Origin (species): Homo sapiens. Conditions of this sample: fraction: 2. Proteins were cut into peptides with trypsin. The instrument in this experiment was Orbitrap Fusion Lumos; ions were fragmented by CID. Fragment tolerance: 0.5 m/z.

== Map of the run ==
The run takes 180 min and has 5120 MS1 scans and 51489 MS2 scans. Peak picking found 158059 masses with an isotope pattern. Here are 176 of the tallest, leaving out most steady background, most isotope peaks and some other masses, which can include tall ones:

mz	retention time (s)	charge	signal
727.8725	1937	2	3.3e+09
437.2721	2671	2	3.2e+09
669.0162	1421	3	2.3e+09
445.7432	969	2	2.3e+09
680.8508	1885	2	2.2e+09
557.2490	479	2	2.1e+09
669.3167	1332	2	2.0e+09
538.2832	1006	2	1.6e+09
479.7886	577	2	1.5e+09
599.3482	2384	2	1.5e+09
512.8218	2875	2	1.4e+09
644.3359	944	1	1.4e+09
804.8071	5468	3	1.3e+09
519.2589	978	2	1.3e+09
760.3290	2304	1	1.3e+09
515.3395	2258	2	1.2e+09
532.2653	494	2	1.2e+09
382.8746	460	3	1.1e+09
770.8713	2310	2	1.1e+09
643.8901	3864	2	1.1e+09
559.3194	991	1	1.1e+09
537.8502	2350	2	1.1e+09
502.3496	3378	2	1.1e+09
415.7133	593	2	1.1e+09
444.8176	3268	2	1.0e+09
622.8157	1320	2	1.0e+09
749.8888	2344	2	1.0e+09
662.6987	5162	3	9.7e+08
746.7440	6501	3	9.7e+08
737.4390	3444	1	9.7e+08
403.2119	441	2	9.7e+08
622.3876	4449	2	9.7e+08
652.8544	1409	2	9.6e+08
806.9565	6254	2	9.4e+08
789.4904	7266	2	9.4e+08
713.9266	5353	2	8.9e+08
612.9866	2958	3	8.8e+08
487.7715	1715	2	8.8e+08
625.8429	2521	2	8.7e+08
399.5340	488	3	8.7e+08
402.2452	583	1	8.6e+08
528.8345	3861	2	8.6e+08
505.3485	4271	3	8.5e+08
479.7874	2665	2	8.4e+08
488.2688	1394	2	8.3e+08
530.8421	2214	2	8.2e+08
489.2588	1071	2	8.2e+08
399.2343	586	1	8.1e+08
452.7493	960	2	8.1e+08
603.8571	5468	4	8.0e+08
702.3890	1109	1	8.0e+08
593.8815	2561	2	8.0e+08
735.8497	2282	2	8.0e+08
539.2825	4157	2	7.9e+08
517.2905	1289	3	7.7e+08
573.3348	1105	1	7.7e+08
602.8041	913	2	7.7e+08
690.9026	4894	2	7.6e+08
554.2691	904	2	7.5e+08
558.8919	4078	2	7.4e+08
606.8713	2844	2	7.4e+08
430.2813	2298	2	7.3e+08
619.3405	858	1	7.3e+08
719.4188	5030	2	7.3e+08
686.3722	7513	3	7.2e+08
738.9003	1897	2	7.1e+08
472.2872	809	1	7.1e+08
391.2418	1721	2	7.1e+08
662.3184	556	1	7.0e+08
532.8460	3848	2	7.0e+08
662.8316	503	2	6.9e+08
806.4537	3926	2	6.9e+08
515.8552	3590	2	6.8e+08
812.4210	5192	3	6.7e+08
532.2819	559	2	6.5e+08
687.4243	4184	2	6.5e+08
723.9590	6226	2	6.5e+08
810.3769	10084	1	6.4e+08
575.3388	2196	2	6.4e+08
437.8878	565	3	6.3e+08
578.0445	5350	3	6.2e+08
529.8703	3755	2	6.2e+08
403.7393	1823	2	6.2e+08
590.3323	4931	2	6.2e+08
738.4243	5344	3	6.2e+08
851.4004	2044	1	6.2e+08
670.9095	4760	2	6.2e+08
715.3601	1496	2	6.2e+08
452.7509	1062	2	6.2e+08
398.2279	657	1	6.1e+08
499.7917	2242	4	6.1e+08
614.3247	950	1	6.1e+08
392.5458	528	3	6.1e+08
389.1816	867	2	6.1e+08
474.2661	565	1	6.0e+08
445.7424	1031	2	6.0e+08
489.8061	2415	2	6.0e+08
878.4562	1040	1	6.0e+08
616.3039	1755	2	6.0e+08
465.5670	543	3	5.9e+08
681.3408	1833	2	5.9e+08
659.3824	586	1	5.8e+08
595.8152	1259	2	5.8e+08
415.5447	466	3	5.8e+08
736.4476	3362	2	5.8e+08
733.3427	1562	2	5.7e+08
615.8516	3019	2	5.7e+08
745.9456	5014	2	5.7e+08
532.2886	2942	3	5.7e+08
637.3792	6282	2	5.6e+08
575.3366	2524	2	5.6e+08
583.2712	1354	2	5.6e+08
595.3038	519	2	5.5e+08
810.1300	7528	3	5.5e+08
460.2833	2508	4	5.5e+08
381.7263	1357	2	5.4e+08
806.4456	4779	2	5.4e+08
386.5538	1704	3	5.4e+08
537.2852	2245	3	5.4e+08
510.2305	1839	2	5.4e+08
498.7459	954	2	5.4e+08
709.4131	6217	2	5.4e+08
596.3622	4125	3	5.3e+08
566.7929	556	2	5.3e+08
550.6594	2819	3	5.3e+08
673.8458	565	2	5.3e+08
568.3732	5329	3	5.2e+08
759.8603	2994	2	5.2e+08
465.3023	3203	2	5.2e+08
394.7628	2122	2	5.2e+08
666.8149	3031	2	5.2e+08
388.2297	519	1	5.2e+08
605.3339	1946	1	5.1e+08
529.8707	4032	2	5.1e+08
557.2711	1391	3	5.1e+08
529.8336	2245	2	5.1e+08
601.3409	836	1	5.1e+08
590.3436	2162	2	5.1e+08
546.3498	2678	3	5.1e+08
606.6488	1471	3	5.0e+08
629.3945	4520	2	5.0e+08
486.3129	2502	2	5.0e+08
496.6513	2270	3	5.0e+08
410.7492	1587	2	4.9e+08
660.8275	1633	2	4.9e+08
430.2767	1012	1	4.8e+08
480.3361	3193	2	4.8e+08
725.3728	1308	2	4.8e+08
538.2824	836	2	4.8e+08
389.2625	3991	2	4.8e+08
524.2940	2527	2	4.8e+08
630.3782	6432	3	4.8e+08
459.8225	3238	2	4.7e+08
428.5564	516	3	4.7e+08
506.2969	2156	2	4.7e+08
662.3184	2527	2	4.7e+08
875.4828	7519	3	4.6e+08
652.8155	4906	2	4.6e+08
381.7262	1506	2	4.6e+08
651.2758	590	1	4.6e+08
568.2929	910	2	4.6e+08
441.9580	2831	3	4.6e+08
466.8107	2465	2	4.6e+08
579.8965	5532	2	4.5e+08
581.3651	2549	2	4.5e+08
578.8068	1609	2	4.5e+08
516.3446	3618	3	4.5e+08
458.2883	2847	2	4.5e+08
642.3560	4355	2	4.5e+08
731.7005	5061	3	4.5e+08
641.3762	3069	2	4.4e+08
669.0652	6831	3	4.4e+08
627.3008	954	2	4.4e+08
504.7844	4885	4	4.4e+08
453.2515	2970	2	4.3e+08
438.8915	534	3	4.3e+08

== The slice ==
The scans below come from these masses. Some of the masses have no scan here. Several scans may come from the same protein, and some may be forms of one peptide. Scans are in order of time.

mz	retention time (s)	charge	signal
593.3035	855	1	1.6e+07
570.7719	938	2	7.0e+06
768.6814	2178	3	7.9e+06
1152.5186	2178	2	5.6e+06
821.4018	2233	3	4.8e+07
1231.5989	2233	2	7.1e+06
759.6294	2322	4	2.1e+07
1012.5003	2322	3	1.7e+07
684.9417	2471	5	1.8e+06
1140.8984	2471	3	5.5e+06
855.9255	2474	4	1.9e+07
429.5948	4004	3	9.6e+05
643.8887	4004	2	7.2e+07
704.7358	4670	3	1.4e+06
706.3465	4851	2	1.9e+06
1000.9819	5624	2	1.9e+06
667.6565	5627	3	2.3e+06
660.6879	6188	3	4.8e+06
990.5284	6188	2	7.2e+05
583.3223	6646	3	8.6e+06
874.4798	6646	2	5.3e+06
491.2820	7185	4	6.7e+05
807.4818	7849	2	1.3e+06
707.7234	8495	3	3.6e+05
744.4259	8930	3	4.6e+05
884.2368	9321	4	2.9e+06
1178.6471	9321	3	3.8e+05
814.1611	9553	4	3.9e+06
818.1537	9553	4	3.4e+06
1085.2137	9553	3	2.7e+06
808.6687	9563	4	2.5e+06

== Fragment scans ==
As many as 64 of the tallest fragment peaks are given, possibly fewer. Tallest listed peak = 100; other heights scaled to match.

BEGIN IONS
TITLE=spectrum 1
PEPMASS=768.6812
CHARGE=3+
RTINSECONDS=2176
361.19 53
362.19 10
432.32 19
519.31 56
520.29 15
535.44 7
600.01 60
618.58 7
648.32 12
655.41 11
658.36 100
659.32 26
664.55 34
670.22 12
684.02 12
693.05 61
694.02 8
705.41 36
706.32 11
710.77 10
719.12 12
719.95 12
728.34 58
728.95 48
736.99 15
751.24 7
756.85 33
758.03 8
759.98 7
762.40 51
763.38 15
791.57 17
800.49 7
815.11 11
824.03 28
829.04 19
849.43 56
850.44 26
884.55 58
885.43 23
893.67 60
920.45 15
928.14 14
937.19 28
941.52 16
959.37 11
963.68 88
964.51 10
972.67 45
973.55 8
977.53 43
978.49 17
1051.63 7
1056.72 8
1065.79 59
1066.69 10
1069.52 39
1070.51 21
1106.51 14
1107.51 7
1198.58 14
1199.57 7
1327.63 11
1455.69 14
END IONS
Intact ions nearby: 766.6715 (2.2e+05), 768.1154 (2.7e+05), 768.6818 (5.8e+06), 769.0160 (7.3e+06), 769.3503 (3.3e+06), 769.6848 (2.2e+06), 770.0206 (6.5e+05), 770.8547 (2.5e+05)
Ions assigned: 361.19 -> y2 | 432.32 -> y3 | 519.31 -> y4 | 648.32 -> y5 | 705.41 -> y6 | 762.40 -> y7 | 849.43 -> y8 | 920.45 -> y9 | 977.53 -> y10 | 1106.51 -> y11 | 618.58 -> y12^2 | 710.77 -> y14^2 | 824.03 -> y16^2 | 658.36 -> b5 | 941.52 -> b8 | 1069.52 -> b9 | 535.44 -> b9^2 | 1198.58 -> b10 | 600.01 -> b10^2 | 1327.63 -> b11 | 664.55 -> b11^2 | 693.05 -> b12^2 | 1455.69 -> b13 | 728.34 -> b13^2 | 800.49 -> b15^2 | 829.04 -> b16^2 | 893.67 -> b17^2 | 937.19 -> b18^2 | 972.67 -> b19^2 | 1065.79 -> b20^2 | 815.11 -> y16-18^2 | 1051.63 -> b9-18 | 655.41 -> b11-18^2 | 684.02 -> b12-18^2 | 791.57 -> b15-18^2 | 928.14 -> b18-18^2 | 963.68 -> b19-18^2 | 1056.72 -> b20-18^2 | 884.55 -> b7 or b17-18^2 | 362.19 -> y2 M+1 | 520.29 -> y4 M+1 | 659.32 -> b5 M+1 | 706.32 -> y6 M+1 | 763.38 -> y7 M+1 | 850.44 -> y8 M+1 | 978.49 -> y10 M+1 | 1070.51 -> b9 M+1 | 1107.51 -> y11 M+1 | 1199.57 -> b10 M+1
Candidate: (tmt)-EAGGNPEGQEEGASGGESAWR [99%]
Source protein: Protein FAM83F (FAM83F, Q8NEG4)

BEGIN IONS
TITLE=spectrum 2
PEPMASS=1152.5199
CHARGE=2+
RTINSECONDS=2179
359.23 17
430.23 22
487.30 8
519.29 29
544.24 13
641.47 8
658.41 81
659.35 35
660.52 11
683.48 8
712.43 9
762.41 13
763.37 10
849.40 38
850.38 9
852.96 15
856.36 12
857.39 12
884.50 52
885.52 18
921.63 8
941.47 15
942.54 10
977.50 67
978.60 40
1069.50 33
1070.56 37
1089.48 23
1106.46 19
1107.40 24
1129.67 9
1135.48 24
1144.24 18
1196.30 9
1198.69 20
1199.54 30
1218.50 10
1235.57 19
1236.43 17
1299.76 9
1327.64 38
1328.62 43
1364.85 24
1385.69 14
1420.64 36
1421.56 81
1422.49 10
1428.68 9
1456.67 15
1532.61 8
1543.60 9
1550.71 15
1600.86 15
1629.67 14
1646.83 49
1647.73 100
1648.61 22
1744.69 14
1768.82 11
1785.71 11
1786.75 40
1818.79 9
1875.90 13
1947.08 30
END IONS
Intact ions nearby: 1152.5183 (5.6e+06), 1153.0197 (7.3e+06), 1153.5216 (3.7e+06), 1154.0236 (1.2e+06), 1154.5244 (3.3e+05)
The same neutral mass as scan 1, in a different charge state and at about the same time. Shared peaks include that scan's b9, b10, b11, y4, y7, y8, y10 and y11.
Ions assigned: 519.29 -> y4 | 762.41 -> y7 | 849.40 -> y8 | 977.50 -> y10 | 1106.46 -> y11 | 1235.57 -> y12 | 1420.64 -> y14 | 1646.83 -> y16 | 359.23 -> b1 | 430.23 -> b2 | 487.30 -> b3 | 544.24 -> b4 | 658.41 -> b5 | 884.50 -> b7 | 941.47 -> b8 | 1069.50 -> b9 | 1198.69 -> b10 | 1327.64 -> b11 | 1785.71 -> b17 | 1089.48 -> y11-17 | 1218.50 -> y12-17 | 1532.61 -> y15-17 | 1629.67 -> y16-17 | 641.47 -> b5-17 | 1768.82 -> b17-17 | 659.35 -> b5 M+1 | 850.38 -> y8 M+1 | 885.52 -> b7 M+1 | 942.54 -> b8 M+1 | 978.60 -> y10 M+1 | 1236.43 -> y12 M+1
Candidate: (tmt)-EAGGNPEGQEEGASGGESAWR [99%]
Source protein: Protein FAM83F (FAM83F, Q8NEG4)

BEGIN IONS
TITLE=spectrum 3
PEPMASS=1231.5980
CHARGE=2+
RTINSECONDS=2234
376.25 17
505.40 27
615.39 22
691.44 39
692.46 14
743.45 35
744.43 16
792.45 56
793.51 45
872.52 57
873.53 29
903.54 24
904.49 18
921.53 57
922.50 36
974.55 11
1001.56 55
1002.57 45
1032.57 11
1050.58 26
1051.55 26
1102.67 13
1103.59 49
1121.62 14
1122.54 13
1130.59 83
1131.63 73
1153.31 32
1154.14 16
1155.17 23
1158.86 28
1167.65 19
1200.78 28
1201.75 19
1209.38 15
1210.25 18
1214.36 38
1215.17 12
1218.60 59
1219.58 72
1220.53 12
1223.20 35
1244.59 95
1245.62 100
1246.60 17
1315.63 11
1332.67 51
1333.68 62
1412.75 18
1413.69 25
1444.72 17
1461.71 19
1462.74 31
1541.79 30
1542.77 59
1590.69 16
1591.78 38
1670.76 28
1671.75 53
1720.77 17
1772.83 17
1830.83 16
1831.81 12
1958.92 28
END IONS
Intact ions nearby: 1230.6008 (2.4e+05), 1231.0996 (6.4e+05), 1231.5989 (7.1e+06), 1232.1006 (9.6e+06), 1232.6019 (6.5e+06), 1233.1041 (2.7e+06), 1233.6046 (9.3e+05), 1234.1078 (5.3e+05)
Ions assigned: 376.25 -> y1 | 505.40 -> y2 | 691.44 -> y4 | 792.45 -> y5 | 921.53 -> y6 | 1050.58 -> y7 | 1121.62 -> y8 | 1218.60 -> y9 | 1332.67 -> y10 | 1461.71 -> y11 | 1590.69 -> y12 | 615.39 -> b3 | 743.45 -> b4 | 872.52 -> b5 | 1001.56 -> b6 | 1130.59 -> b7 | 1244.59 -> b8 | 1412.75 -> b10 | 1541.79 -> b11 | 1670.76 -> b12 | 903.54 -> y6-18 | 1032.57 -> y7-18 | 1315.63 -> y10-17 | 1444.72 -> y11-17 | 1830.83 -> y14-17 | 1102.67 -> a7 | 692.46 -> y4 M+1 | 744.43 -> b4 M+1 | 873.53 -> b5 M+1 | 922.50 -> y6 M+1 | 1002.57 -> b6 M+1 | 1131.63 -> b7 M+1 | 1831.81 -> y14-17 M+1
Candidate: (ac)-SQK(tmt)QEEENPAEETGEEK(tmt) [99%]
Source protein: Alpha-endosulfine (ENSA, O43768)

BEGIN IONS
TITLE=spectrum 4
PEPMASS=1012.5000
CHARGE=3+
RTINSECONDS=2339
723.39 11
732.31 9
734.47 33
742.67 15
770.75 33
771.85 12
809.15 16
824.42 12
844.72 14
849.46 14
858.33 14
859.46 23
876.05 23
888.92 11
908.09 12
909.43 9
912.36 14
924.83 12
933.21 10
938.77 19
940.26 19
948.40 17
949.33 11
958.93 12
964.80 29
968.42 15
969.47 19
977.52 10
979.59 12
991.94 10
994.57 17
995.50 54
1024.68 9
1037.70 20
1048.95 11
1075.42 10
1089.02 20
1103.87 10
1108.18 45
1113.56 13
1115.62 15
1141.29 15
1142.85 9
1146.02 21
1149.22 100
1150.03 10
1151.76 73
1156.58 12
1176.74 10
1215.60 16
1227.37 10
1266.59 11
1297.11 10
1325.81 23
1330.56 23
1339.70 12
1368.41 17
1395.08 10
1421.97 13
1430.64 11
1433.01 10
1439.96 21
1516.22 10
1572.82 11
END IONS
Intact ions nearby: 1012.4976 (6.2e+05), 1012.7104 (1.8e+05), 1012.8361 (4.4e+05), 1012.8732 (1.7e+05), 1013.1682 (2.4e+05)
Ions assigned: 734.47 -> y4 | 849.46 -> y5 | 977.52 -> y6 | 876.05 -> y11^2 | 1089.02 -> y15^2 | 1146.02 -> y16^2 | 1339.70 -> y19^2 | 859.46 -> b5 | 1156.58 -> b8 | 1572.82 -> b12 | 1151.76 -> b16^2 | 1330.56 -> b19^2 or y19-18^2
Candidate: (tmt)-QEEENPAEETGEEK(tmt)QDTQEK(tmt) [99%]
Source protein: Alpha-endosulfine (ENSA, O43768)

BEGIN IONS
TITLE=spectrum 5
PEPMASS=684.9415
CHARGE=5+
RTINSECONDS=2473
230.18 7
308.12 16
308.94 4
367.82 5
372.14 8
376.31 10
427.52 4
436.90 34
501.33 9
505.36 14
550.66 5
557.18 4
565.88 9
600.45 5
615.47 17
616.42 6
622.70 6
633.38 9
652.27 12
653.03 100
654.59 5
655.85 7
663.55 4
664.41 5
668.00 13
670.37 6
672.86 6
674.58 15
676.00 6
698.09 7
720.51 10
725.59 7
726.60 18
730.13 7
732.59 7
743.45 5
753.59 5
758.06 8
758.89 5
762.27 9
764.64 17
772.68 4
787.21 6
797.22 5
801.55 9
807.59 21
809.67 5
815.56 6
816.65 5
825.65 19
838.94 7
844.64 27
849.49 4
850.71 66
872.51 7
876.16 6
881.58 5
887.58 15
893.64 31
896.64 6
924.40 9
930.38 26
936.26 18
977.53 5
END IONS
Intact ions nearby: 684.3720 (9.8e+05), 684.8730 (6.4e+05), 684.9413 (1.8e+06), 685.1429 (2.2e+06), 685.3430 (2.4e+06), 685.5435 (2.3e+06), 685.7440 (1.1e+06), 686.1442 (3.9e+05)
Against scan 3, this peptide measures about 958.49 Da heavier. The peaks in common include scan 3's b3, b4, b5, y1 and y2.
Ions assigned: 376.31 -> y1 | 505.36 -> y2 | 633.38 -> y3 | 849.49 -> y5 | 977.53 -> y6 | 668.00 -> y7^2 | 825.65 -> y10^2 | 876.16 -> y11^2 | 764.64 -> y16^3 | 807.59 -> y17^3 | 850.71 -> y18^3 | 893.64 -> y19^3 | 936.26 -> y20^3 | 615.47 -> b3 | 743.45 -> b4 | 872.51 -> b5 | 436.90 -> b5^2 | 501.33 -> b6^2 | 565.88 -> b7^2 | 230.18 -> a2 | 726.60 -> y15^3 or b4-17 | 930.38 -> b20^3 or y20-18^3
Candidate: (ac)-SQK(tmt)QEEENPAEETGEEK(tmt)QDTQEK(tmt) [99%]
Source protein: Alpha-endosulfine (ENSA, O43768)

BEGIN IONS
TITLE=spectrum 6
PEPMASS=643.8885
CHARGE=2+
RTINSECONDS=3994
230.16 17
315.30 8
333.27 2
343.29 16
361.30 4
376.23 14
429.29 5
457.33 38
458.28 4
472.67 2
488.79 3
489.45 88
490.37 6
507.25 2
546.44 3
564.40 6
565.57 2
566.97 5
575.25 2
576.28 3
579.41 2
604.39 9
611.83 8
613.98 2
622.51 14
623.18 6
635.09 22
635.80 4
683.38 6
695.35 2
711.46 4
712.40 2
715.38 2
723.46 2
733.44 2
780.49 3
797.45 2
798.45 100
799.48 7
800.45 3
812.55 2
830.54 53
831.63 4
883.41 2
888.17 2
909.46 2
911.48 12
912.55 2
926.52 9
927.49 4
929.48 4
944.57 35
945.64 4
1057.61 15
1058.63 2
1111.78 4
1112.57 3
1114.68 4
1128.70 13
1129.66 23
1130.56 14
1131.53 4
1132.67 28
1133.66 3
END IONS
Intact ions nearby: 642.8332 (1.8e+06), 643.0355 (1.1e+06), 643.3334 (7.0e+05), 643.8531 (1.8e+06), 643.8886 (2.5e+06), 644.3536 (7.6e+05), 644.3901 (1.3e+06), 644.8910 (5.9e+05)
Ions assigned: 376.23 -> y1 | 489.45 -> y2 | 604.39 -> y3 | 733.44 -> y4 | 830.54 -> y5 | 944.57 -> y6 | 343.29 -> b1 | 457.33 -> b2 | 683.38 -> b4 | 798.45 -> b5 | 911.48 -> b6 | 812.55 -> y5-18 | 926.52 -> y6-18 | 780.49 -> b5-18 | 315.30 -> a1 | 429.29 -> a2 | 635.09 -> prec-18^2 | 458.28 -> b2 M+1 | 490.37 -> y2 M+1 | 799.48 -> b5 M+1 | 831.63 -> y5 M+1 | 912.55 -> b6 M+1 | 945.64 -> y6 M+1
Candidate: (tmt)-LNPEDIK(tmt) [99%]
Source protein: ATP-citrate synthase (ACLY, P53396)

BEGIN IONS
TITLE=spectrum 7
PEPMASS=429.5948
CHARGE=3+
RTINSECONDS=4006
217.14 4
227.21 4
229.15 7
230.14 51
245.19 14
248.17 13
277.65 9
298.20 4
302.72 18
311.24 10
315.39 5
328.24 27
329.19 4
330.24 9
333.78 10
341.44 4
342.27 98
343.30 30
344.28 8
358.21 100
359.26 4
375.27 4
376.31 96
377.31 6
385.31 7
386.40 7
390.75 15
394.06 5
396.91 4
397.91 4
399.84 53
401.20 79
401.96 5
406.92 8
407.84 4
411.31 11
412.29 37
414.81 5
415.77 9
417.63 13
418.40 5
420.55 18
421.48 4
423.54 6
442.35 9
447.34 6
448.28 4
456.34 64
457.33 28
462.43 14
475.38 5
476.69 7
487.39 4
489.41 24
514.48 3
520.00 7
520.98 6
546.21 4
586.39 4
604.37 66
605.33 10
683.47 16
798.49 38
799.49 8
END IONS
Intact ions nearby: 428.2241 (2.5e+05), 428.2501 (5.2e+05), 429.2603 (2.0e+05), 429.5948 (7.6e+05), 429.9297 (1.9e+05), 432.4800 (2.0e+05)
The same neutral mass as scan 6, in a different charge state and at about the same time. Shared peaks include scan 6's b4, b5, y1, y2 and y3.
Ions assigned: 376.31 -> y1 | 489.41 -> y2 | 245.19 -> y2^2 | 604.37 -> y3 | 302.72 -> y3^2 | 415.77 -> y5^2 | 683.47 -> b4 | 342.27 -> b4^2 | 798.49 -> b5 | 399.84 -> b5^2 | 456.34 -> b6^2 | 586.39 -> y3-18 | 406.92 -> y5-18^2 | 390.75 -> b5-18^2 | 315.39 -> a1 | 377.31 -> y1 M+1 | 605.33 -> y3 M+1 | 799.49 -> b5 M+1
Candidate: (tmt)-LNPEDIK(tmt) [99%]
Source protein: ATP-citrate synthase (ACLY, P53396)

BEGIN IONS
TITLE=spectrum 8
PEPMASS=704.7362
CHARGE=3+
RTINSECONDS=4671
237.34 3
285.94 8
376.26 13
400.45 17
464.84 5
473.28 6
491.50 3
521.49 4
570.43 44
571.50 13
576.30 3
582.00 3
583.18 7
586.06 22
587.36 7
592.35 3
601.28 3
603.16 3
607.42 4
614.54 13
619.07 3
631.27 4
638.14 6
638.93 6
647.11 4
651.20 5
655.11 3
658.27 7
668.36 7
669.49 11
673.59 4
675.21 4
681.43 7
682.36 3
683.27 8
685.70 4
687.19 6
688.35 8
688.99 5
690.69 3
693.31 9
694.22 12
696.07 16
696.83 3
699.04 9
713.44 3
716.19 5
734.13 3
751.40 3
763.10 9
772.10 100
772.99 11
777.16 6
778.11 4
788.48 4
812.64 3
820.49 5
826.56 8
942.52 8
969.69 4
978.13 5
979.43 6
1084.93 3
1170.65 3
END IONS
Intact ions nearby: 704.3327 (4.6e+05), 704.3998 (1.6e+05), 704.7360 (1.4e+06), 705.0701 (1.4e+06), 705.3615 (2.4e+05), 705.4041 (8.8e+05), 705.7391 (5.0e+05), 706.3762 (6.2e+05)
Ions assigned: 376.26 -> y1 | 473.28 -> y2 | 570.43 -> y3 | 285.94 -> y3^2 | 942.52 -> y6 | 587.36 -> b1 | 400.45 -> b3^2 | 1170.65 -> b6 | 586.06 -> b6^2 | 614.54 -> b7^2 | 772.10 -> b9^2 | 820.49 -> b10^2 | 681.43 -> y4-18 | 763.10 -> b9-18^2 or y11^2 | 571.50 -> y3 M+1
Candidate: (tmt)-K(tmt)PDEIEGWEPPK(tmt) [99%]
Source protein: Testis development-related protein (TDRP, Q86YL5)

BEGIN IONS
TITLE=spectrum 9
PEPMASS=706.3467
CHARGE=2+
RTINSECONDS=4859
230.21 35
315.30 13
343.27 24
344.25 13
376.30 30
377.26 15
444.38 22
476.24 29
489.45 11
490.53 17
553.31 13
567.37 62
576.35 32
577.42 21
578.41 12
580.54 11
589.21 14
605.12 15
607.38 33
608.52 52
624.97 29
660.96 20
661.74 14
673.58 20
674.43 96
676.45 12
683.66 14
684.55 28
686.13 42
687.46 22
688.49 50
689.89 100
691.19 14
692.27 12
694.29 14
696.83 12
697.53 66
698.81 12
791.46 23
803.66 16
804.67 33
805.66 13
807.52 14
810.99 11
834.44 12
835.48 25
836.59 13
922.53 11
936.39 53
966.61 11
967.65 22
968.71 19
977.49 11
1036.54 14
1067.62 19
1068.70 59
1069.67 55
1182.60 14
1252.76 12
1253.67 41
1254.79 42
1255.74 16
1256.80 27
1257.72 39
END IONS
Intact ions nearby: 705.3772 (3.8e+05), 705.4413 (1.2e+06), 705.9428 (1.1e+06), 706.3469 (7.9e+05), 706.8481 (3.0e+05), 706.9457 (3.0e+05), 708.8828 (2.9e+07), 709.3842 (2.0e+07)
Ions assigned: 807.52 -> y6 | 936.39 -> y7 | 476.24 -> b2 | 605.12 -> b3 | 791.46 -> b5 | 977.49 -> b6 | 567.37 -> b7^2 | 697.53 -> prec-18^2
Candidate: (tmt)-MDESVWRPY [98%]
Source protein: Isoform 3 of Runt-related transcription factor 2 (RUNX2, Q13950-3) (or a close relative)

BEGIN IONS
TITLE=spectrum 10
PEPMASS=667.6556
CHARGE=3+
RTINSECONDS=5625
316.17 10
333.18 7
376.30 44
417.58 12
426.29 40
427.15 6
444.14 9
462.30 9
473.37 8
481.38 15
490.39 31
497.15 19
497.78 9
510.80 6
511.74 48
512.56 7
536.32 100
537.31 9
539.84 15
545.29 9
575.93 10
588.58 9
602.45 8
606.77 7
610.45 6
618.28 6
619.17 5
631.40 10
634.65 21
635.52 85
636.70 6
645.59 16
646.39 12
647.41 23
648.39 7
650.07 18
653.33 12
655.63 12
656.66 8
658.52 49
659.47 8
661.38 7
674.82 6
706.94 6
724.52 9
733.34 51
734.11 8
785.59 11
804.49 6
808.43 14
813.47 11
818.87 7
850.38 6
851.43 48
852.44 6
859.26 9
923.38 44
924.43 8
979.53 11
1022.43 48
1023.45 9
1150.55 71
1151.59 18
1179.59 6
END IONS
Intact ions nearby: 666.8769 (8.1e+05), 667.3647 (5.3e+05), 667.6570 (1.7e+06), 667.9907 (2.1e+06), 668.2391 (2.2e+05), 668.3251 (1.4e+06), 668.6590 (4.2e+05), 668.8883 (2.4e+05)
Ions assigned: 376.30 -> y1 | 536.32 -> y2 | 333.18 -> y3^2 | 851.43 -> y4 | 426.29 -> y4^2 | 979.53 -> y5 | 490.39 -> y5^2 | 539.84 -> y6^2 | 473.37 -> b2 | 808.43 -> b5 | 923.38 -> b6 | 462.30 -> b6^2 | 1022.43 -> b7 | 511.74 -> b7^2 | 1150.55 -> b8 | 575.93 -> b8^2 | 733.34 -> b10^2 | 813.47 -> b11^2 | 647.41 -> y3-18 | 724.52 -> b10-18^2 | 804.49 -> b11-18^2 | 537.31 -> y2 M+1 | 852.44 -> y4 M+1 | 924.43 -> b6 M+1 | 1023.45 -> b7 M+1 | 1151.59 -> b8 M+1
Candidate: (tmt)-GWDGYDVQWEC(cam)K(tmt) [99%]
Source protein: Store-operated calcium entry-associated regulatory factor (SARAF, Q96BY9)

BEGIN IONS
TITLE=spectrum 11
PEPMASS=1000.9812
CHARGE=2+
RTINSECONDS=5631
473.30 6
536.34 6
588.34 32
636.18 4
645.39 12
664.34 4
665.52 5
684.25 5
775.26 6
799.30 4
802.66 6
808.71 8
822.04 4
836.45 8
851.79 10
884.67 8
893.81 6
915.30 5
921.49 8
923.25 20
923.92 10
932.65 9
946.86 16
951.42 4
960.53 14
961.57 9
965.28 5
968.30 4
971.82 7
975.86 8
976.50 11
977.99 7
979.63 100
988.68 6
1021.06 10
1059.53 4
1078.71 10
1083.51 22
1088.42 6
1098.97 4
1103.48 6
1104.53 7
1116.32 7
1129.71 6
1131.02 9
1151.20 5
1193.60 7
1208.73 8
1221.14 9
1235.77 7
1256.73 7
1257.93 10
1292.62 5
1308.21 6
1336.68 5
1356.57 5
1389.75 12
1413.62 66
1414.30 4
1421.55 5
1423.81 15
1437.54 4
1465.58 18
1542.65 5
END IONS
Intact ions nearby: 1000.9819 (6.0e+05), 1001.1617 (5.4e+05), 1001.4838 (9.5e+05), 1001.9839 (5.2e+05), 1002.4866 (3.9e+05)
Same neutral mass as scan 10, in a different charge state and at about the same time. Shared peaks include scan 10's b2, b6, y2, y4 and y5.
Ions assigned: 536.34 -> y2 | 665.52 -> y3 | 851.79 -> y4 | 979.63 -> y5 | 1078.71 -> y6 | 1193.60 -> y7 | 1356.57 -> y8 | 1413.62 -> y9 | 473.30 -> b2 | 588.34 -> b3 | 645.39 -> b4 | 923.25 -> b6 | 1336.68 -> b9 | 1465.58 -> b10
Candidate: (tmt)-GWDGYDVQWEC(cam)K(tmt) [99%]
Source protein: Store-operated calcium entry-associated regulatory factor (SARAF, Q96BY9)

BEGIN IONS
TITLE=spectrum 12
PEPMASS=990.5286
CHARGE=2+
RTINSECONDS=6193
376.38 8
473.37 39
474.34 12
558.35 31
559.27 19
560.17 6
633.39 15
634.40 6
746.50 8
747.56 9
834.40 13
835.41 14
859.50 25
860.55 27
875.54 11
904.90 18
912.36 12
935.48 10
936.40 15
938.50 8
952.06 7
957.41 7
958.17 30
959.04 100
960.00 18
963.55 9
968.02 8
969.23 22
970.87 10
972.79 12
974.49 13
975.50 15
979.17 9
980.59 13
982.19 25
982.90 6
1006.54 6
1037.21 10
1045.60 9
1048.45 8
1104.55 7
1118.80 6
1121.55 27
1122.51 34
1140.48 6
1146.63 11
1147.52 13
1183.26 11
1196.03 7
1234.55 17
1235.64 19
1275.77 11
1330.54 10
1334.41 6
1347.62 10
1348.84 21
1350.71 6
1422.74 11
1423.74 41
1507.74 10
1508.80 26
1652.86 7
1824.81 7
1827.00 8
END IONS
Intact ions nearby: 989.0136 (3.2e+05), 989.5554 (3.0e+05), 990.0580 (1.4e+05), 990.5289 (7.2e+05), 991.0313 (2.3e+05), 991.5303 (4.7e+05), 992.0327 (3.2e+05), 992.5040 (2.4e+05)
Ions assigned: 376.38 -> y1 | 473.37 -> y2 | 633.39 -> y3 | 746.50 -> y4 | 859.50 -> y5 | 974.49 -> y6 | 1045.60 -> y7 | 1146.63 -> y8 | 1275.77 -> y9 | 1422.74 -> y10 | 558.35 -> b3 | 834.40 -> b5 | 935.48 -> b6 | 1006.54 -> b7 | 1121.55 -> b8 | 1234.55 -> b9 | 1347.62 -> b10 | 1507.74 -> b11 | 957.41 -> y6-17 | 1104.55 -> b8-17 | 474.34 -> y2 M+1 | 634.40 -> y3 M+1
Candidate: (tmt)-VNDFETADILC(cam)PK(tmt) [99%]
Source protein: Kinetochore protein Nuf2 (NUF2, Q9BZD4)

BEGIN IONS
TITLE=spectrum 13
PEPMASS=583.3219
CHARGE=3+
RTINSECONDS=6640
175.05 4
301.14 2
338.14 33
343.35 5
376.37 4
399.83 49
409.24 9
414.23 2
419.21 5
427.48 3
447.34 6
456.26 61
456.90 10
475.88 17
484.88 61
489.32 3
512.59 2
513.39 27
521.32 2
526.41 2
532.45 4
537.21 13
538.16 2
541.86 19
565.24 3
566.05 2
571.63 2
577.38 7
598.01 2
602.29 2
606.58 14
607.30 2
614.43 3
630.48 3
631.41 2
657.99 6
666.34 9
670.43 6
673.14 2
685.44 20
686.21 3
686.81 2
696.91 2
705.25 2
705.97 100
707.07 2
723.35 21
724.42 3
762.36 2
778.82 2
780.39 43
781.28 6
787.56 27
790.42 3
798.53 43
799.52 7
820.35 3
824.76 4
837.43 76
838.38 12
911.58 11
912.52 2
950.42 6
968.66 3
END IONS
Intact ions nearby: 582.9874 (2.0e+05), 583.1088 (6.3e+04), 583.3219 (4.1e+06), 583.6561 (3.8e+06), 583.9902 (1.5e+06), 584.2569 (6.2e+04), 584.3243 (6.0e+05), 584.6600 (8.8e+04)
Ions assigned: 175.05 -> y1 | 338.14 -> y2 | 409.24 -> y3 | 537.21 -> y4 | 666.34 -> y5 | 723.35 -> y6 | 780.39 -> y7 | 837.43 -> y8 | 419.21 -> y8^2 | 950.42 -> y9 | 532.45 -> y10^2 | 301.14 -> b1 | 614.43 -> b4 | 685.44 -> b5 | 798.53 -> b6 | 399.83 -> b6^2 | 911.58 -> b7 | 456.26 -> b7^2 | 968.66 -> b8 | 484.88 -> b8^2 | 513.39 -> b9^2 | 541.86 -> b10^2 | 606.58 -> b11^2 | 670.43 -> b12^2 | 705.97 -> b13^2 | 787.56 -> b14^2 | 705.25 -> y6-18 | 762.36 -> y7-18 | 820.35 -> y8-17 | 447.34 -> b7-18^2 | 696.91 -> b13-18^2 | 475.88 -> y9^2 or b8-18^2 | 538.16 -> y4 M+1 | 781.28 -> y7 M+1 | 799.52 -> b6 M+1 | 838.38 -> y8 M+1 | 912.52 -> b7 M+1
Candidate: (tmt)-AALEALLGGGEQAYR [99%]
Source protein: Protein FAM83F (FAM83F, Q8NEG4)

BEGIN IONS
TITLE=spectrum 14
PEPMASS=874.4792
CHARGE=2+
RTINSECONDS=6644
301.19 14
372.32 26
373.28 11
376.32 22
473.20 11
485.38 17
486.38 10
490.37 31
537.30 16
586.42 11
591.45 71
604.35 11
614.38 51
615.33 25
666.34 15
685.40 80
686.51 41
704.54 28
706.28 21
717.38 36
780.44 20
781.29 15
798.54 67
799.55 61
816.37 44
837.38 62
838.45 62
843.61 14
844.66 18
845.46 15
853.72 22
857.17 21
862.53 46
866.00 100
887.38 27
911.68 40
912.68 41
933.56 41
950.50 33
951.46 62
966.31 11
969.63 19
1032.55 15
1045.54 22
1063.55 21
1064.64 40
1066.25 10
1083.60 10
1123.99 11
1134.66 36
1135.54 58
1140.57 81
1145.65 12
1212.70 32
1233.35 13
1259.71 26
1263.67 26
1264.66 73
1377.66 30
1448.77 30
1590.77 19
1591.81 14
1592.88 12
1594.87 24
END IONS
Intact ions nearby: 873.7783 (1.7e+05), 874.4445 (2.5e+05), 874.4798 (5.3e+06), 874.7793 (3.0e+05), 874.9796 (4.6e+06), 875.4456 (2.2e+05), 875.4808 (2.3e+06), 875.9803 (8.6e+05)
Same neutral mass as scan 13, in a different charge state and at about the same time. The peaks in common include scan 13's b4, b5, b6, b7, y4, y5, y8 and y9.
Ions assigned: 537.30 -> y4 | 666.34 -> y5 | 837.38 -> y8 | 950.50 -> y9 | 1063.55 -> y10 | 1134.66 -> y11 | 1263.67 -> y12 | 301.19 -> b1 | 372.32 -> b2 | 485.38 -> b3 | 614.38 -> b4 | 685.40 -> b5 | 798.54 -> b6 | 911.68 -> b7 | 706.28 -> y6-17 | 1045.54 -> y10-18 | 1064.64 -> b10-18 | 586.42 -> a4 | 780.44 -> y7 or b6-18 | 615.33 -> b4 M+1 | 686.51 -> b5 M+1
Candidate: (tmt)-AALEALLGGGEQAYR [99%]
Source protein: Protein FAM83F (FAM83F, Q8NEG4)

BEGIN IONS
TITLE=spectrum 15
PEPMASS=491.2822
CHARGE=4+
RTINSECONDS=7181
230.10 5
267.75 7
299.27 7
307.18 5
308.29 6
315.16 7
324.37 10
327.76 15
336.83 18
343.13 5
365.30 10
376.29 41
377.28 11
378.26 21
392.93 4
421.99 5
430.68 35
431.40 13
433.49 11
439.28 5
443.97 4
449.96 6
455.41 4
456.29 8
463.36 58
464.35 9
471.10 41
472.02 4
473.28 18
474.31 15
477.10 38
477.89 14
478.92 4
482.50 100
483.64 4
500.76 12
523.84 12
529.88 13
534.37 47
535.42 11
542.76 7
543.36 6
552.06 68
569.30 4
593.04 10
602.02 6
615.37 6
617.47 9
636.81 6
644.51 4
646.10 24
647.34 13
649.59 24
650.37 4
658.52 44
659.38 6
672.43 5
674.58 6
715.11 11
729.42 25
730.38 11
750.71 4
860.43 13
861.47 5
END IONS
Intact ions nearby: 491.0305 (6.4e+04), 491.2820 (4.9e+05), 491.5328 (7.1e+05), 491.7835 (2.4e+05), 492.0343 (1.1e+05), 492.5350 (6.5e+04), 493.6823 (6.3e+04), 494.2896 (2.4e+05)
Ions assigned: 376.29 -> y1 | 463.36 -> y2 | 534.37 -> y3 | 267.75 -> y3^2 | 324.37 -> y4^2 | 552.06 -> y8^2 | 617.47 -> y9^2 | 646.10 -> y10^2 | 674.58 -> y11^2 | 615.37 -> b4 | 672.43 -> b5 | 336.83 -> b5^2 | 729.42 -> b6 | 860.43 -> b7 | 430.68 -> b7^2 | 658.52 -> b11^2 | 715.11 -> b12^2 | 593.04 -> b10-18^2 | 649.59 -> b11-18^2 | 377.28 -> y1 M+1 | 464.35 -> y2 M+1 | 535.42 -> y3 M+1 | 730.38 -> b6 M+1 | 861.47 -> b7 M+1
Candidate: (tmt)-IGNTGGMLDNILASK(tmt) [99%]
Source protein: ATP-citrate synthase (ACLY, P53396)

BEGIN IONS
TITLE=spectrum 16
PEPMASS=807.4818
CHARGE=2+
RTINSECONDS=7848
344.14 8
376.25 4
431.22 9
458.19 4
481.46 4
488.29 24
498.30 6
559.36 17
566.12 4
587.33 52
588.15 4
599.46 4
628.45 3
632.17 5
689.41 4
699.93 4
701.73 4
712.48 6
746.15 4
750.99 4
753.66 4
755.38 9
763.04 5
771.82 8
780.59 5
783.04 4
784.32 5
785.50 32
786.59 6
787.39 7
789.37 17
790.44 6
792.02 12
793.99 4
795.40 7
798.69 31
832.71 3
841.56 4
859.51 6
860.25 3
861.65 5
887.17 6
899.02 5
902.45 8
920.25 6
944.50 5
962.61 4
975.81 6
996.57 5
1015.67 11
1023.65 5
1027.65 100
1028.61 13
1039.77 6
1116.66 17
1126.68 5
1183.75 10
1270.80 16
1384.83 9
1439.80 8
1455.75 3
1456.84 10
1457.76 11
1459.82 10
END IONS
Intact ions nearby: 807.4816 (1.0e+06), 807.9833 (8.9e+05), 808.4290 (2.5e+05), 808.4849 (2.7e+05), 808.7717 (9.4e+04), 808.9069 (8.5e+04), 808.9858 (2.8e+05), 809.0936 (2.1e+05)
Ions assigned: 498.30 -> y4 | 599.46 -> y5 | 712.48 -> y6 | 859.51 -> y7 | 1027.65 -> y9 | 1126.68 -> y10 | 1183.75 -> y11 | 1270.80 -> y12 | 344.14 -> b1 | 431.22 -> b2 | 488.29 -> b3 | 587.33 -> b4 | 755.38 -> b6 | 902.45 -> b7 | 1015.67 -> b8 | 1116.66 -> b9 | 1439.80 -> b12 | 841.56 -> y7-18 | 559.36 -> a4 | 798.69 -> prec-18^2 | 588.15 -> b4 M+1 | 1028.61 -> y9 M+1
Candidate: (tmt)-NSGVPAFLTPLLR [99%]
Source protein: Huntingtin (HTT, P42858)

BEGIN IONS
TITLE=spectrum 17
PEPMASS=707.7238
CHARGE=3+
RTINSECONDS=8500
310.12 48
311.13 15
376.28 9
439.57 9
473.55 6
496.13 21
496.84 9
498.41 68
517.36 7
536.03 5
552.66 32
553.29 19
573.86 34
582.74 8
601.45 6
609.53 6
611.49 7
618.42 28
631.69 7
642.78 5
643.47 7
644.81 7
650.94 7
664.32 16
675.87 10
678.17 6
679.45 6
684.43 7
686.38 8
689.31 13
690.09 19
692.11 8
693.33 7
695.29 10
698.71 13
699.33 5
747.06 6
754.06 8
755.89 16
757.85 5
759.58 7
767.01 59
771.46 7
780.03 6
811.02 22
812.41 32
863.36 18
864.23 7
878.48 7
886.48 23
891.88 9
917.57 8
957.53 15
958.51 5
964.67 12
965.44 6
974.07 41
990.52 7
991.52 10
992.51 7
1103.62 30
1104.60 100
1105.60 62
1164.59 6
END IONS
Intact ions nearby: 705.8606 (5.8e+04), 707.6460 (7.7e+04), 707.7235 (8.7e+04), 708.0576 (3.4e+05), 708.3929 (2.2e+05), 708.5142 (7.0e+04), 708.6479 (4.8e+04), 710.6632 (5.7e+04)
Ions assigned: 498.41 -> y4 | 611.49 -> y5 | 771.46 -> y6 | 886.48 -> y7 | 957.53 -> y8 | 536.03 -> y9^2 | 964.67 -> b7 | 1164.59 -> b9 | 582.74 -> b9^2 | 618.42 -> b10^2 | 675.87 -> b11^2 | 755.89 -> b12^2 | 812.41 -> b13^2 | 917.57 -> b15^2 | 974.07 -> b16^2 | 699.33 -> b5-17 | 573.86 -> b9-18^2 | 609.53 -> b10-18^2 | 747.06 -> b12-18^2 | 958.51 -> y8 M+1
Candidate: (tmt)-TLTGNTFSLADC(cam)IPLLR [90%]
Source protein: Huntingtin (HTT, P42858)

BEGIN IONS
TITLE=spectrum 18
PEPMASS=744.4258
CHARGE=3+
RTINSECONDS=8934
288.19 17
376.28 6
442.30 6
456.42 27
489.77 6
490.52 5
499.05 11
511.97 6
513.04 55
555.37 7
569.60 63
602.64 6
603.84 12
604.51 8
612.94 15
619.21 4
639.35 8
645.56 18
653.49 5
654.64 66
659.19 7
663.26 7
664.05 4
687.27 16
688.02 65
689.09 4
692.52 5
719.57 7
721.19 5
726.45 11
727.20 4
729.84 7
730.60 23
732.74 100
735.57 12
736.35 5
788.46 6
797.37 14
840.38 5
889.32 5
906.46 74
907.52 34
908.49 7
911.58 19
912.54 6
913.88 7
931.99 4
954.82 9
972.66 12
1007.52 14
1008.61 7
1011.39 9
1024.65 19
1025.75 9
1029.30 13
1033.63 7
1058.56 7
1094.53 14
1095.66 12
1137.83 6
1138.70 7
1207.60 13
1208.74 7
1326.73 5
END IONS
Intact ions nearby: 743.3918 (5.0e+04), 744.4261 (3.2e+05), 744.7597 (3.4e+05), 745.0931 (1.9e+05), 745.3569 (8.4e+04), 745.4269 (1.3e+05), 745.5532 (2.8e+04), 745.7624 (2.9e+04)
Ions assigned: 288.19 -> y2 | 639.35 -> y5 | 906.46 -> y8 | 1007.52 -> y9 | 1094.53 -> y10 | 1207.60 -> y11 | 604.51 -> y11^2 | 442.30 -> b2 | 555.37 -> b3 | 911.58 -> b7 | 456.42 -> b7^2 | 1024.65 -> b8 | 513.04 -> b8^2 | 1137.83 -> b9 | 569.60 -> b9^2 | 612.94 -> b10^2 | 797.37 -> b14^2 | 972.66 -> b17^2 | 1029.30 -> b18^2 | 603.84 -> b10-18^2 | 654.64 -> b11-18^2 | 907.52 -> y8 M+1 | 912.54 -> b7 M+1 | 1008.61 -> y9 M+1 | 1025.75 -> b8 M+1 | 1095.66 -> y10 M+1 | 1208.74 -> y11 M+1
Candidate: (tmt)-LVIGQNGILSTPAVSC(triox)IIR [85%]
Source protein: Phosphoglucomutase-1 (PGM1, P36871)

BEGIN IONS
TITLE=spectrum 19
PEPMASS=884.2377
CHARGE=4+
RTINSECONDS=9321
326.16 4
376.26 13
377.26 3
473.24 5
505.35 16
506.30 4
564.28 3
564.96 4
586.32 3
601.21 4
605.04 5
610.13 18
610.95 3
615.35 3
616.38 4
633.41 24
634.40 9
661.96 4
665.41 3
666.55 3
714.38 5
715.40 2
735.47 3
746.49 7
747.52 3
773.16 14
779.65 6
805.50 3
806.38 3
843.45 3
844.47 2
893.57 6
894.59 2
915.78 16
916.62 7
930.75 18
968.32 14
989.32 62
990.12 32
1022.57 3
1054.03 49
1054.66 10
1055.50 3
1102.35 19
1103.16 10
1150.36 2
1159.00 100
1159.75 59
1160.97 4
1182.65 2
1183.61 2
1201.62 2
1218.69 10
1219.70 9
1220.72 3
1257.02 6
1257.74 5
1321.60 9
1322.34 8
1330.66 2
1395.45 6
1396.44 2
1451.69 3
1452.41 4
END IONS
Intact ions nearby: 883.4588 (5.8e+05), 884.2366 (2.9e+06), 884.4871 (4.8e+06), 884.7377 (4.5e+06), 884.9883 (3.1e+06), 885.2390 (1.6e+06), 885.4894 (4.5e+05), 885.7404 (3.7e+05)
Ions assigned: 376.26 -> y1 | 505.35 -> y2 | 633.41 -> y3 | 746.49 -> y4 | 893.57 -> y5 | 1022.57 -> y6 | 1218.69 -> y8 | 610.13 -> y8^2 | 779.65 -> y11^2 | 586.32 -> b3 | 915.78 -> b14^2 | 989.32 -> b15^2 | 1102.35 -> b17^2 | 1159.00 -> b18^2 | 1321.60 -> b21^2 | 615.35 -> y3-18 | 616.38 -> y3-17 | 377.26 -> y1 M+1 | 506.30 -> y2 M+1 | 634.40 -> y3 M+1 | 747.52 -> y4 M+1 | 894.59 -> y5 M+1 | 1219.70 -> y8 M+1
Candidate: (tmt)-LGWSPK(tmt)PGGDFGTAFPEIPVEFLQEK(tmt) [90%]
Source protein: Huntingtin (HTT, P42858)

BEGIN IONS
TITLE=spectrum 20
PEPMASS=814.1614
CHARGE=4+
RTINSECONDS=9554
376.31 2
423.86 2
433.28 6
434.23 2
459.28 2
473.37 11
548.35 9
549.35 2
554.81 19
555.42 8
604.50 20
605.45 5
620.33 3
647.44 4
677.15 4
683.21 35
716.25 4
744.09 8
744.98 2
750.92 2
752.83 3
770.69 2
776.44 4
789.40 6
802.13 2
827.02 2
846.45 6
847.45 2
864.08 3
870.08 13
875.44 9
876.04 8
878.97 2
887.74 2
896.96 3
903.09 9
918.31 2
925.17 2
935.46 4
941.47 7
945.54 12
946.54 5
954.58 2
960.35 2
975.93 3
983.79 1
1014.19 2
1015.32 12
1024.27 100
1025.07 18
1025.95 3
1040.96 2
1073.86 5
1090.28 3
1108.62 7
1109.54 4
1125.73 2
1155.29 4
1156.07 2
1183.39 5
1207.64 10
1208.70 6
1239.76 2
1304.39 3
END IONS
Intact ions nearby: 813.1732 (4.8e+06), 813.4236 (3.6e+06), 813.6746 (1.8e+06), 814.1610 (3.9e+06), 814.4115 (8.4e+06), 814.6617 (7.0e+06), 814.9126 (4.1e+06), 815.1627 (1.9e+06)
Ions assigned: 376.31 -> y1 | 433.28 -> y2 | 548.35 -> y3 | 647.44 -> y4 | 776.44 -> y5 | 875.44 -> y13^2 | 925.17 -> y14^2 | 1024.27 -> y16^2 | 1155.29 -> y18^2 | 473.37 -> b2 | 620.33 -> b3 | 846.45 -> b5 | 945.54 -> b6 | 1108.62 -> b7 | 554.81 -> b7^2 | 1207.64 -> b8 | 604.50 -> b8^2 | 1090.28 -> b16^2 | 1239.76 -> b19^2 | 1304.39 -> b20^2 | 1015.32 -> y16-18^2 | 434.23 -> y2 M+1 | 549.35 -> y3 M+1 | 847.45 -> b5 M+1 | 946.54 -> b6 M+1 | 1109.54 -> b7 M+1 | 1208.70 -> b8 M+1
Candidate: (tmt)-DQFPEVYVPTVFENYVADIEVDGK(tmt) + a sodium ion in place of a proton (+21.982 Da) (site open) [90%]
Source protein: Transforming protein RhoA (RHOA, P61586)

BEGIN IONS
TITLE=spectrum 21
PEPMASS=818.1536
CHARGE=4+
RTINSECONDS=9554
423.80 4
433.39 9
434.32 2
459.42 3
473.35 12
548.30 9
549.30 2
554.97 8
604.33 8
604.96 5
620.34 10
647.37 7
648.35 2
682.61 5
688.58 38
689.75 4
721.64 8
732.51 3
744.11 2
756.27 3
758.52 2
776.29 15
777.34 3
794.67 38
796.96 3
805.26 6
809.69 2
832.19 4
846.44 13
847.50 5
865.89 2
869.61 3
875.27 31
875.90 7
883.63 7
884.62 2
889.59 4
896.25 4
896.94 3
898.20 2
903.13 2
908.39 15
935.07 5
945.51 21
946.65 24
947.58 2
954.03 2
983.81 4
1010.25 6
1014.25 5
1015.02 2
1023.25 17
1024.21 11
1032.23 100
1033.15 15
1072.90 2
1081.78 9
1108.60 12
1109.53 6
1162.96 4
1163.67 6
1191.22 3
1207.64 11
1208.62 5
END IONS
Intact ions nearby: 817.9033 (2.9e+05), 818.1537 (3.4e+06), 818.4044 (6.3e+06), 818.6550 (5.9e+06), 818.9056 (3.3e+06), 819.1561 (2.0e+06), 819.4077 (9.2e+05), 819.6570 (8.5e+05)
Compared with scan 20, the neutral mass is about 15.97 Da heavier. Shared peaks include scan 20's b6, b7, b7^2, b8, b8^2, y2, y3 and y4. Moved by the same mass, divided by the ion's charge: scan 20's y13^2 to 883.63, y16^2 to 1032.23.
Ions assigned: 433.39 -> y2 | 548.30 -> y3 | 647.37 -> y4 | 889.59 -> y6 | 688.58 -> y10^2 | 883.63 -> y13^2 | 1032.23 -> y16^2 | 1081.78 -> y17^2 | 473.35 -> b2 | 620.34 -> b3 | 846.44 -> b5 | 945.51 -> b6 | 1108.60 -> b7 | 554.97 -> b7^2 | 1207.64 -> b8 | 604.33 -> b8^2 | 1191.22 -> b18^2 | 758.52 -> y5-18 | 1023.25 -> y16-18^2 | 434.32 -> y2 M+1 | 549.30 -> y3 M+1 | 648.35 -> y4 M+1 | 847.50 -> b5 M+1 | 1109.53 -> b7 M+1 | 1208.62 -> b8 M+1
Candidate: (tmt)-DQFPEVYVPTVFENYVADIEVDGK(tmt), carrying a calcium ion in place of two protons (+37.947 Da) at an undetermined site [90%]
Source protein: Transforming protein RhoA (RHOA, P61586)

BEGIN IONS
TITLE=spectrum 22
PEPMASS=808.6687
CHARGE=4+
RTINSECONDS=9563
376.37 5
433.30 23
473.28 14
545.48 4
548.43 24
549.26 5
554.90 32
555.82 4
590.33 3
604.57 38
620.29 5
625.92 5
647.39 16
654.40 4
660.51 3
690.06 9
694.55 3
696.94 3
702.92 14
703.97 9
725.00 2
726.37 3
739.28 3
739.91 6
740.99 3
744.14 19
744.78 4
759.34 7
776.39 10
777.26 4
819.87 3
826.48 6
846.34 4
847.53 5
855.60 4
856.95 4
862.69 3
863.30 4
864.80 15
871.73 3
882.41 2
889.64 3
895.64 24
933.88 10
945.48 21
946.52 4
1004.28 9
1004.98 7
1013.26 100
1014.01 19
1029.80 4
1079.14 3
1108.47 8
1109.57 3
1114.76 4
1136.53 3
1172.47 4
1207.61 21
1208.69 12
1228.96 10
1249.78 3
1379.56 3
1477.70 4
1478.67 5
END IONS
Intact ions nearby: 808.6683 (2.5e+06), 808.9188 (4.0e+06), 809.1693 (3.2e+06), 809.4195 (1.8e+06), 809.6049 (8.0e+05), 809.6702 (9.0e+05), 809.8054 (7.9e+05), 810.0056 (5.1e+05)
Against scan 20, this peptide measures about 21.97 Da lighter. The peaks in common include that scan's b7^2, b8, b8^2, y1, y2, y3, y4 and y5. Shifted by that mass, divided by the ion's charge: that scan's b16^2 to 1079.14, b19^2 to 1228.96, y13^2 to 864.80, y16^2 to 1013.26.
Ions assigned: 376.37 -> y1 | 433.30 -> y2 | 548.43 -> y3 | 647.39 -> y4 | 776.39 -> y5 | 889.64 -> y6 | 726.37 -> y11^2 | 864.80 -> y13^2 | 1013.26 -> y16^2 | 473.28 -> b2 | 620.29 -> b3 | 846.34 -> b5 | 945.48 -> b6 | 1108.47 -> b7 | 554.90 -> b7^2 | 1207.61 -> b8 | 604.57 -> b8^2 | 826.48 -> b12^2 | 1079.14 -> b16^2 | 1114.76 -> b17^2 | 1228.96 -> b19^2 | 549.26 -> y3 M+1 | 777.26 -> y5 M+1 | 946.52 -> b6 M+1 | 1109.57 -> b7 M+1 | 1208.69 -> b8 M+1
Candidate: (tmt)-DQFPEVYVPTVFENYVADIEVDGK(tmt) [99%]
Source protein: Transforming protein RhoA (RHOA, P61586)

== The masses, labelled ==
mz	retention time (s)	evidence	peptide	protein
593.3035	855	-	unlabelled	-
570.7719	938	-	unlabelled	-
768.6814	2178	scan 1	(tmt)-EAGGNPEGQEEGASGGESAWR	FAM83F
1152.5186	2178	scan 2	(tmt)-EAGGNPEGQEEGASGGESAWR	FAM83F
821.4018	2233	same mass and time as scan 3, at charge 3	(ac)-SQK(tmt)QEEENPAEETGEEK(tmt)	ENSA
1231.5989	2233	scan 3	(ac)-SQK(tmt)QEEENPAEETGEEK(tmt)	ENSA
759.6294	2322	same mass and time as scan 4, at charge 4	(tmt)-QEEENPAEETGEEK(tmt)QDTQEK(tmt)	ENSA
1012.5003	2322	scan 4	(tmt)-QEEENPAEETGEEK(tmt)QDTQEK(tmt)	ENSA
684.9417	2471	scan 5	(ac)-SQK(tmt)QEEENPAEETGEEK(tmt)QDTQEK(tmt)	ENSA
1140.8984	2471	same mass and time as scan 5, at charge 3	(ac)-SQK(tmt)QEEENPAEETGEEK(tmt)QDTQEK(tmt)	ENSA
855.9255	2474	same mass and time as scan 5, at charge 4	(ac)-SQK(tmt)QEEENPAEETGEEK(tmt)QDTQEK(tmt)	ENSA
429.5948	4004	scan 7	(tmt)-LNPEDIK(tmt)	ACLY
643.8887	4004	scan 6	(tmt)-LNPEDIK(tmt)	ACLY
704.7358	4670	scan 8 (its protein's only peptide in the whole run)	(tmt)-K(tmt)PDEIEGWEPPK(tmt)	TDRP (rests on one peptide)
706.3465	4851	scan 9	(tmt)-MDESVWRPY	RUNX2 (or a close relative)
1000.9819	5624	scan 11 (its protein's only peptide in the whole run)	(tmt)-GWDGYDVQWEC(cam)K(tmt)	SARAF (rests on one peptide)
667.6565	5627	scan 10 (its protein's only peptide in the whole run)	(tmt)-GWDGYDVQWEC(cam)K(tmt)	SARAF (rests on one peptide)
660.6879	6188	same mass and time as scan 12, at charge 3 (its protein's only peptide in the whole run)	(tmt)-VNDFETADILC(cam)PK(tmt)	NUF2 (rests on one peptide)
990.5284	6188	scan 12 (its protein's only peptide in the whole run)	(tmt)-VNDFETADILC(cam)PK(tmt)	NUF2 (rests on one peptide)
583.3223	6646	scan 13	(tmt)-AALEALLGGGEQAYR	FAM83F
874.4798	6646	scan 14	(tmt)-AALEALLGGGEQAYR	FAM83F
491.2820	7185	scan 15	(tmt)-IGNTGGMLDNILASK(tmt)	ACLY
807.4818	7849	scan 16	(tmt)-NSGVPAFLTPLLR	HTT
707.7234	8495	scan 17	(tmt)-TLTGNTFSLADC(cam)IPLLR	HTT
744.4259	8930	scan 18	(tmt)-LVIGQNGILSTPAVSC(triox)IIR	PGM1
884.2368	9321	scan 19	(tmt)-LGWSPK(tmt)PGGDFGTAFPEIPVEFLQEK(tmt)	HTT
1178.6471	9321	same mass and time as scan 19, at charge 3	(tmt)-LGWSPK(tmt)PGGDFGTAFPEIPVEFLQEK(tmt)	HTT
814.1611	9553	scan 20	(tmt)-DQFPEVYVPTVFENYVADIEVDGK(tmt) with a sodium ion in place of a proton (+21.982 Da) (unlocalised)	RHOA
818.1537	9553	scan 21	(tmt)-DQFPEVYVPTVFENYVADIEVDGK(tmt) and a calcium ion in place of two protons (+37.947 Da), position not fixed by the fragments	RHOA
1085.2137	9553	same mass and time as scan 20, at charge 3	(tmt)-DQFPEVYVPTVFENYVADIEVDGK(tmt) plus a sodium ion in place of a proton (+21.982 Da), site not determined	RHOA
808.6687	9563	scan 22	(tmt)-DQFPEVYVPTVFENYVADIEVDGK(tmt)	RHOA

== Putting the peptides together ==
- Scans 1, 2, 13 and 14: 2 peptides of Protein FAM83F (FAM83F, Q8NEG4). These scans cover residues 33-47 and 350-370 of its 500 residues.
- Scans 3, 4 and 5: 3 peptides of Alpha-endosulfine (ENSA, O43768). These scans cover residues 2-24 of its 121 residues.
- Scans 6, 7 and 15: 2 peptides of ATP-citrate synthase (ACLY, P53396). These scans cover residues 160-166 and 636-650 of its 1101 residues.
- Scans 16, 17 and 19: 3 peptides of Huntingtin (HTT, P42858). These scans cover residues 796-812, 2381-2393 and 2418-2443 of its 3142 residues.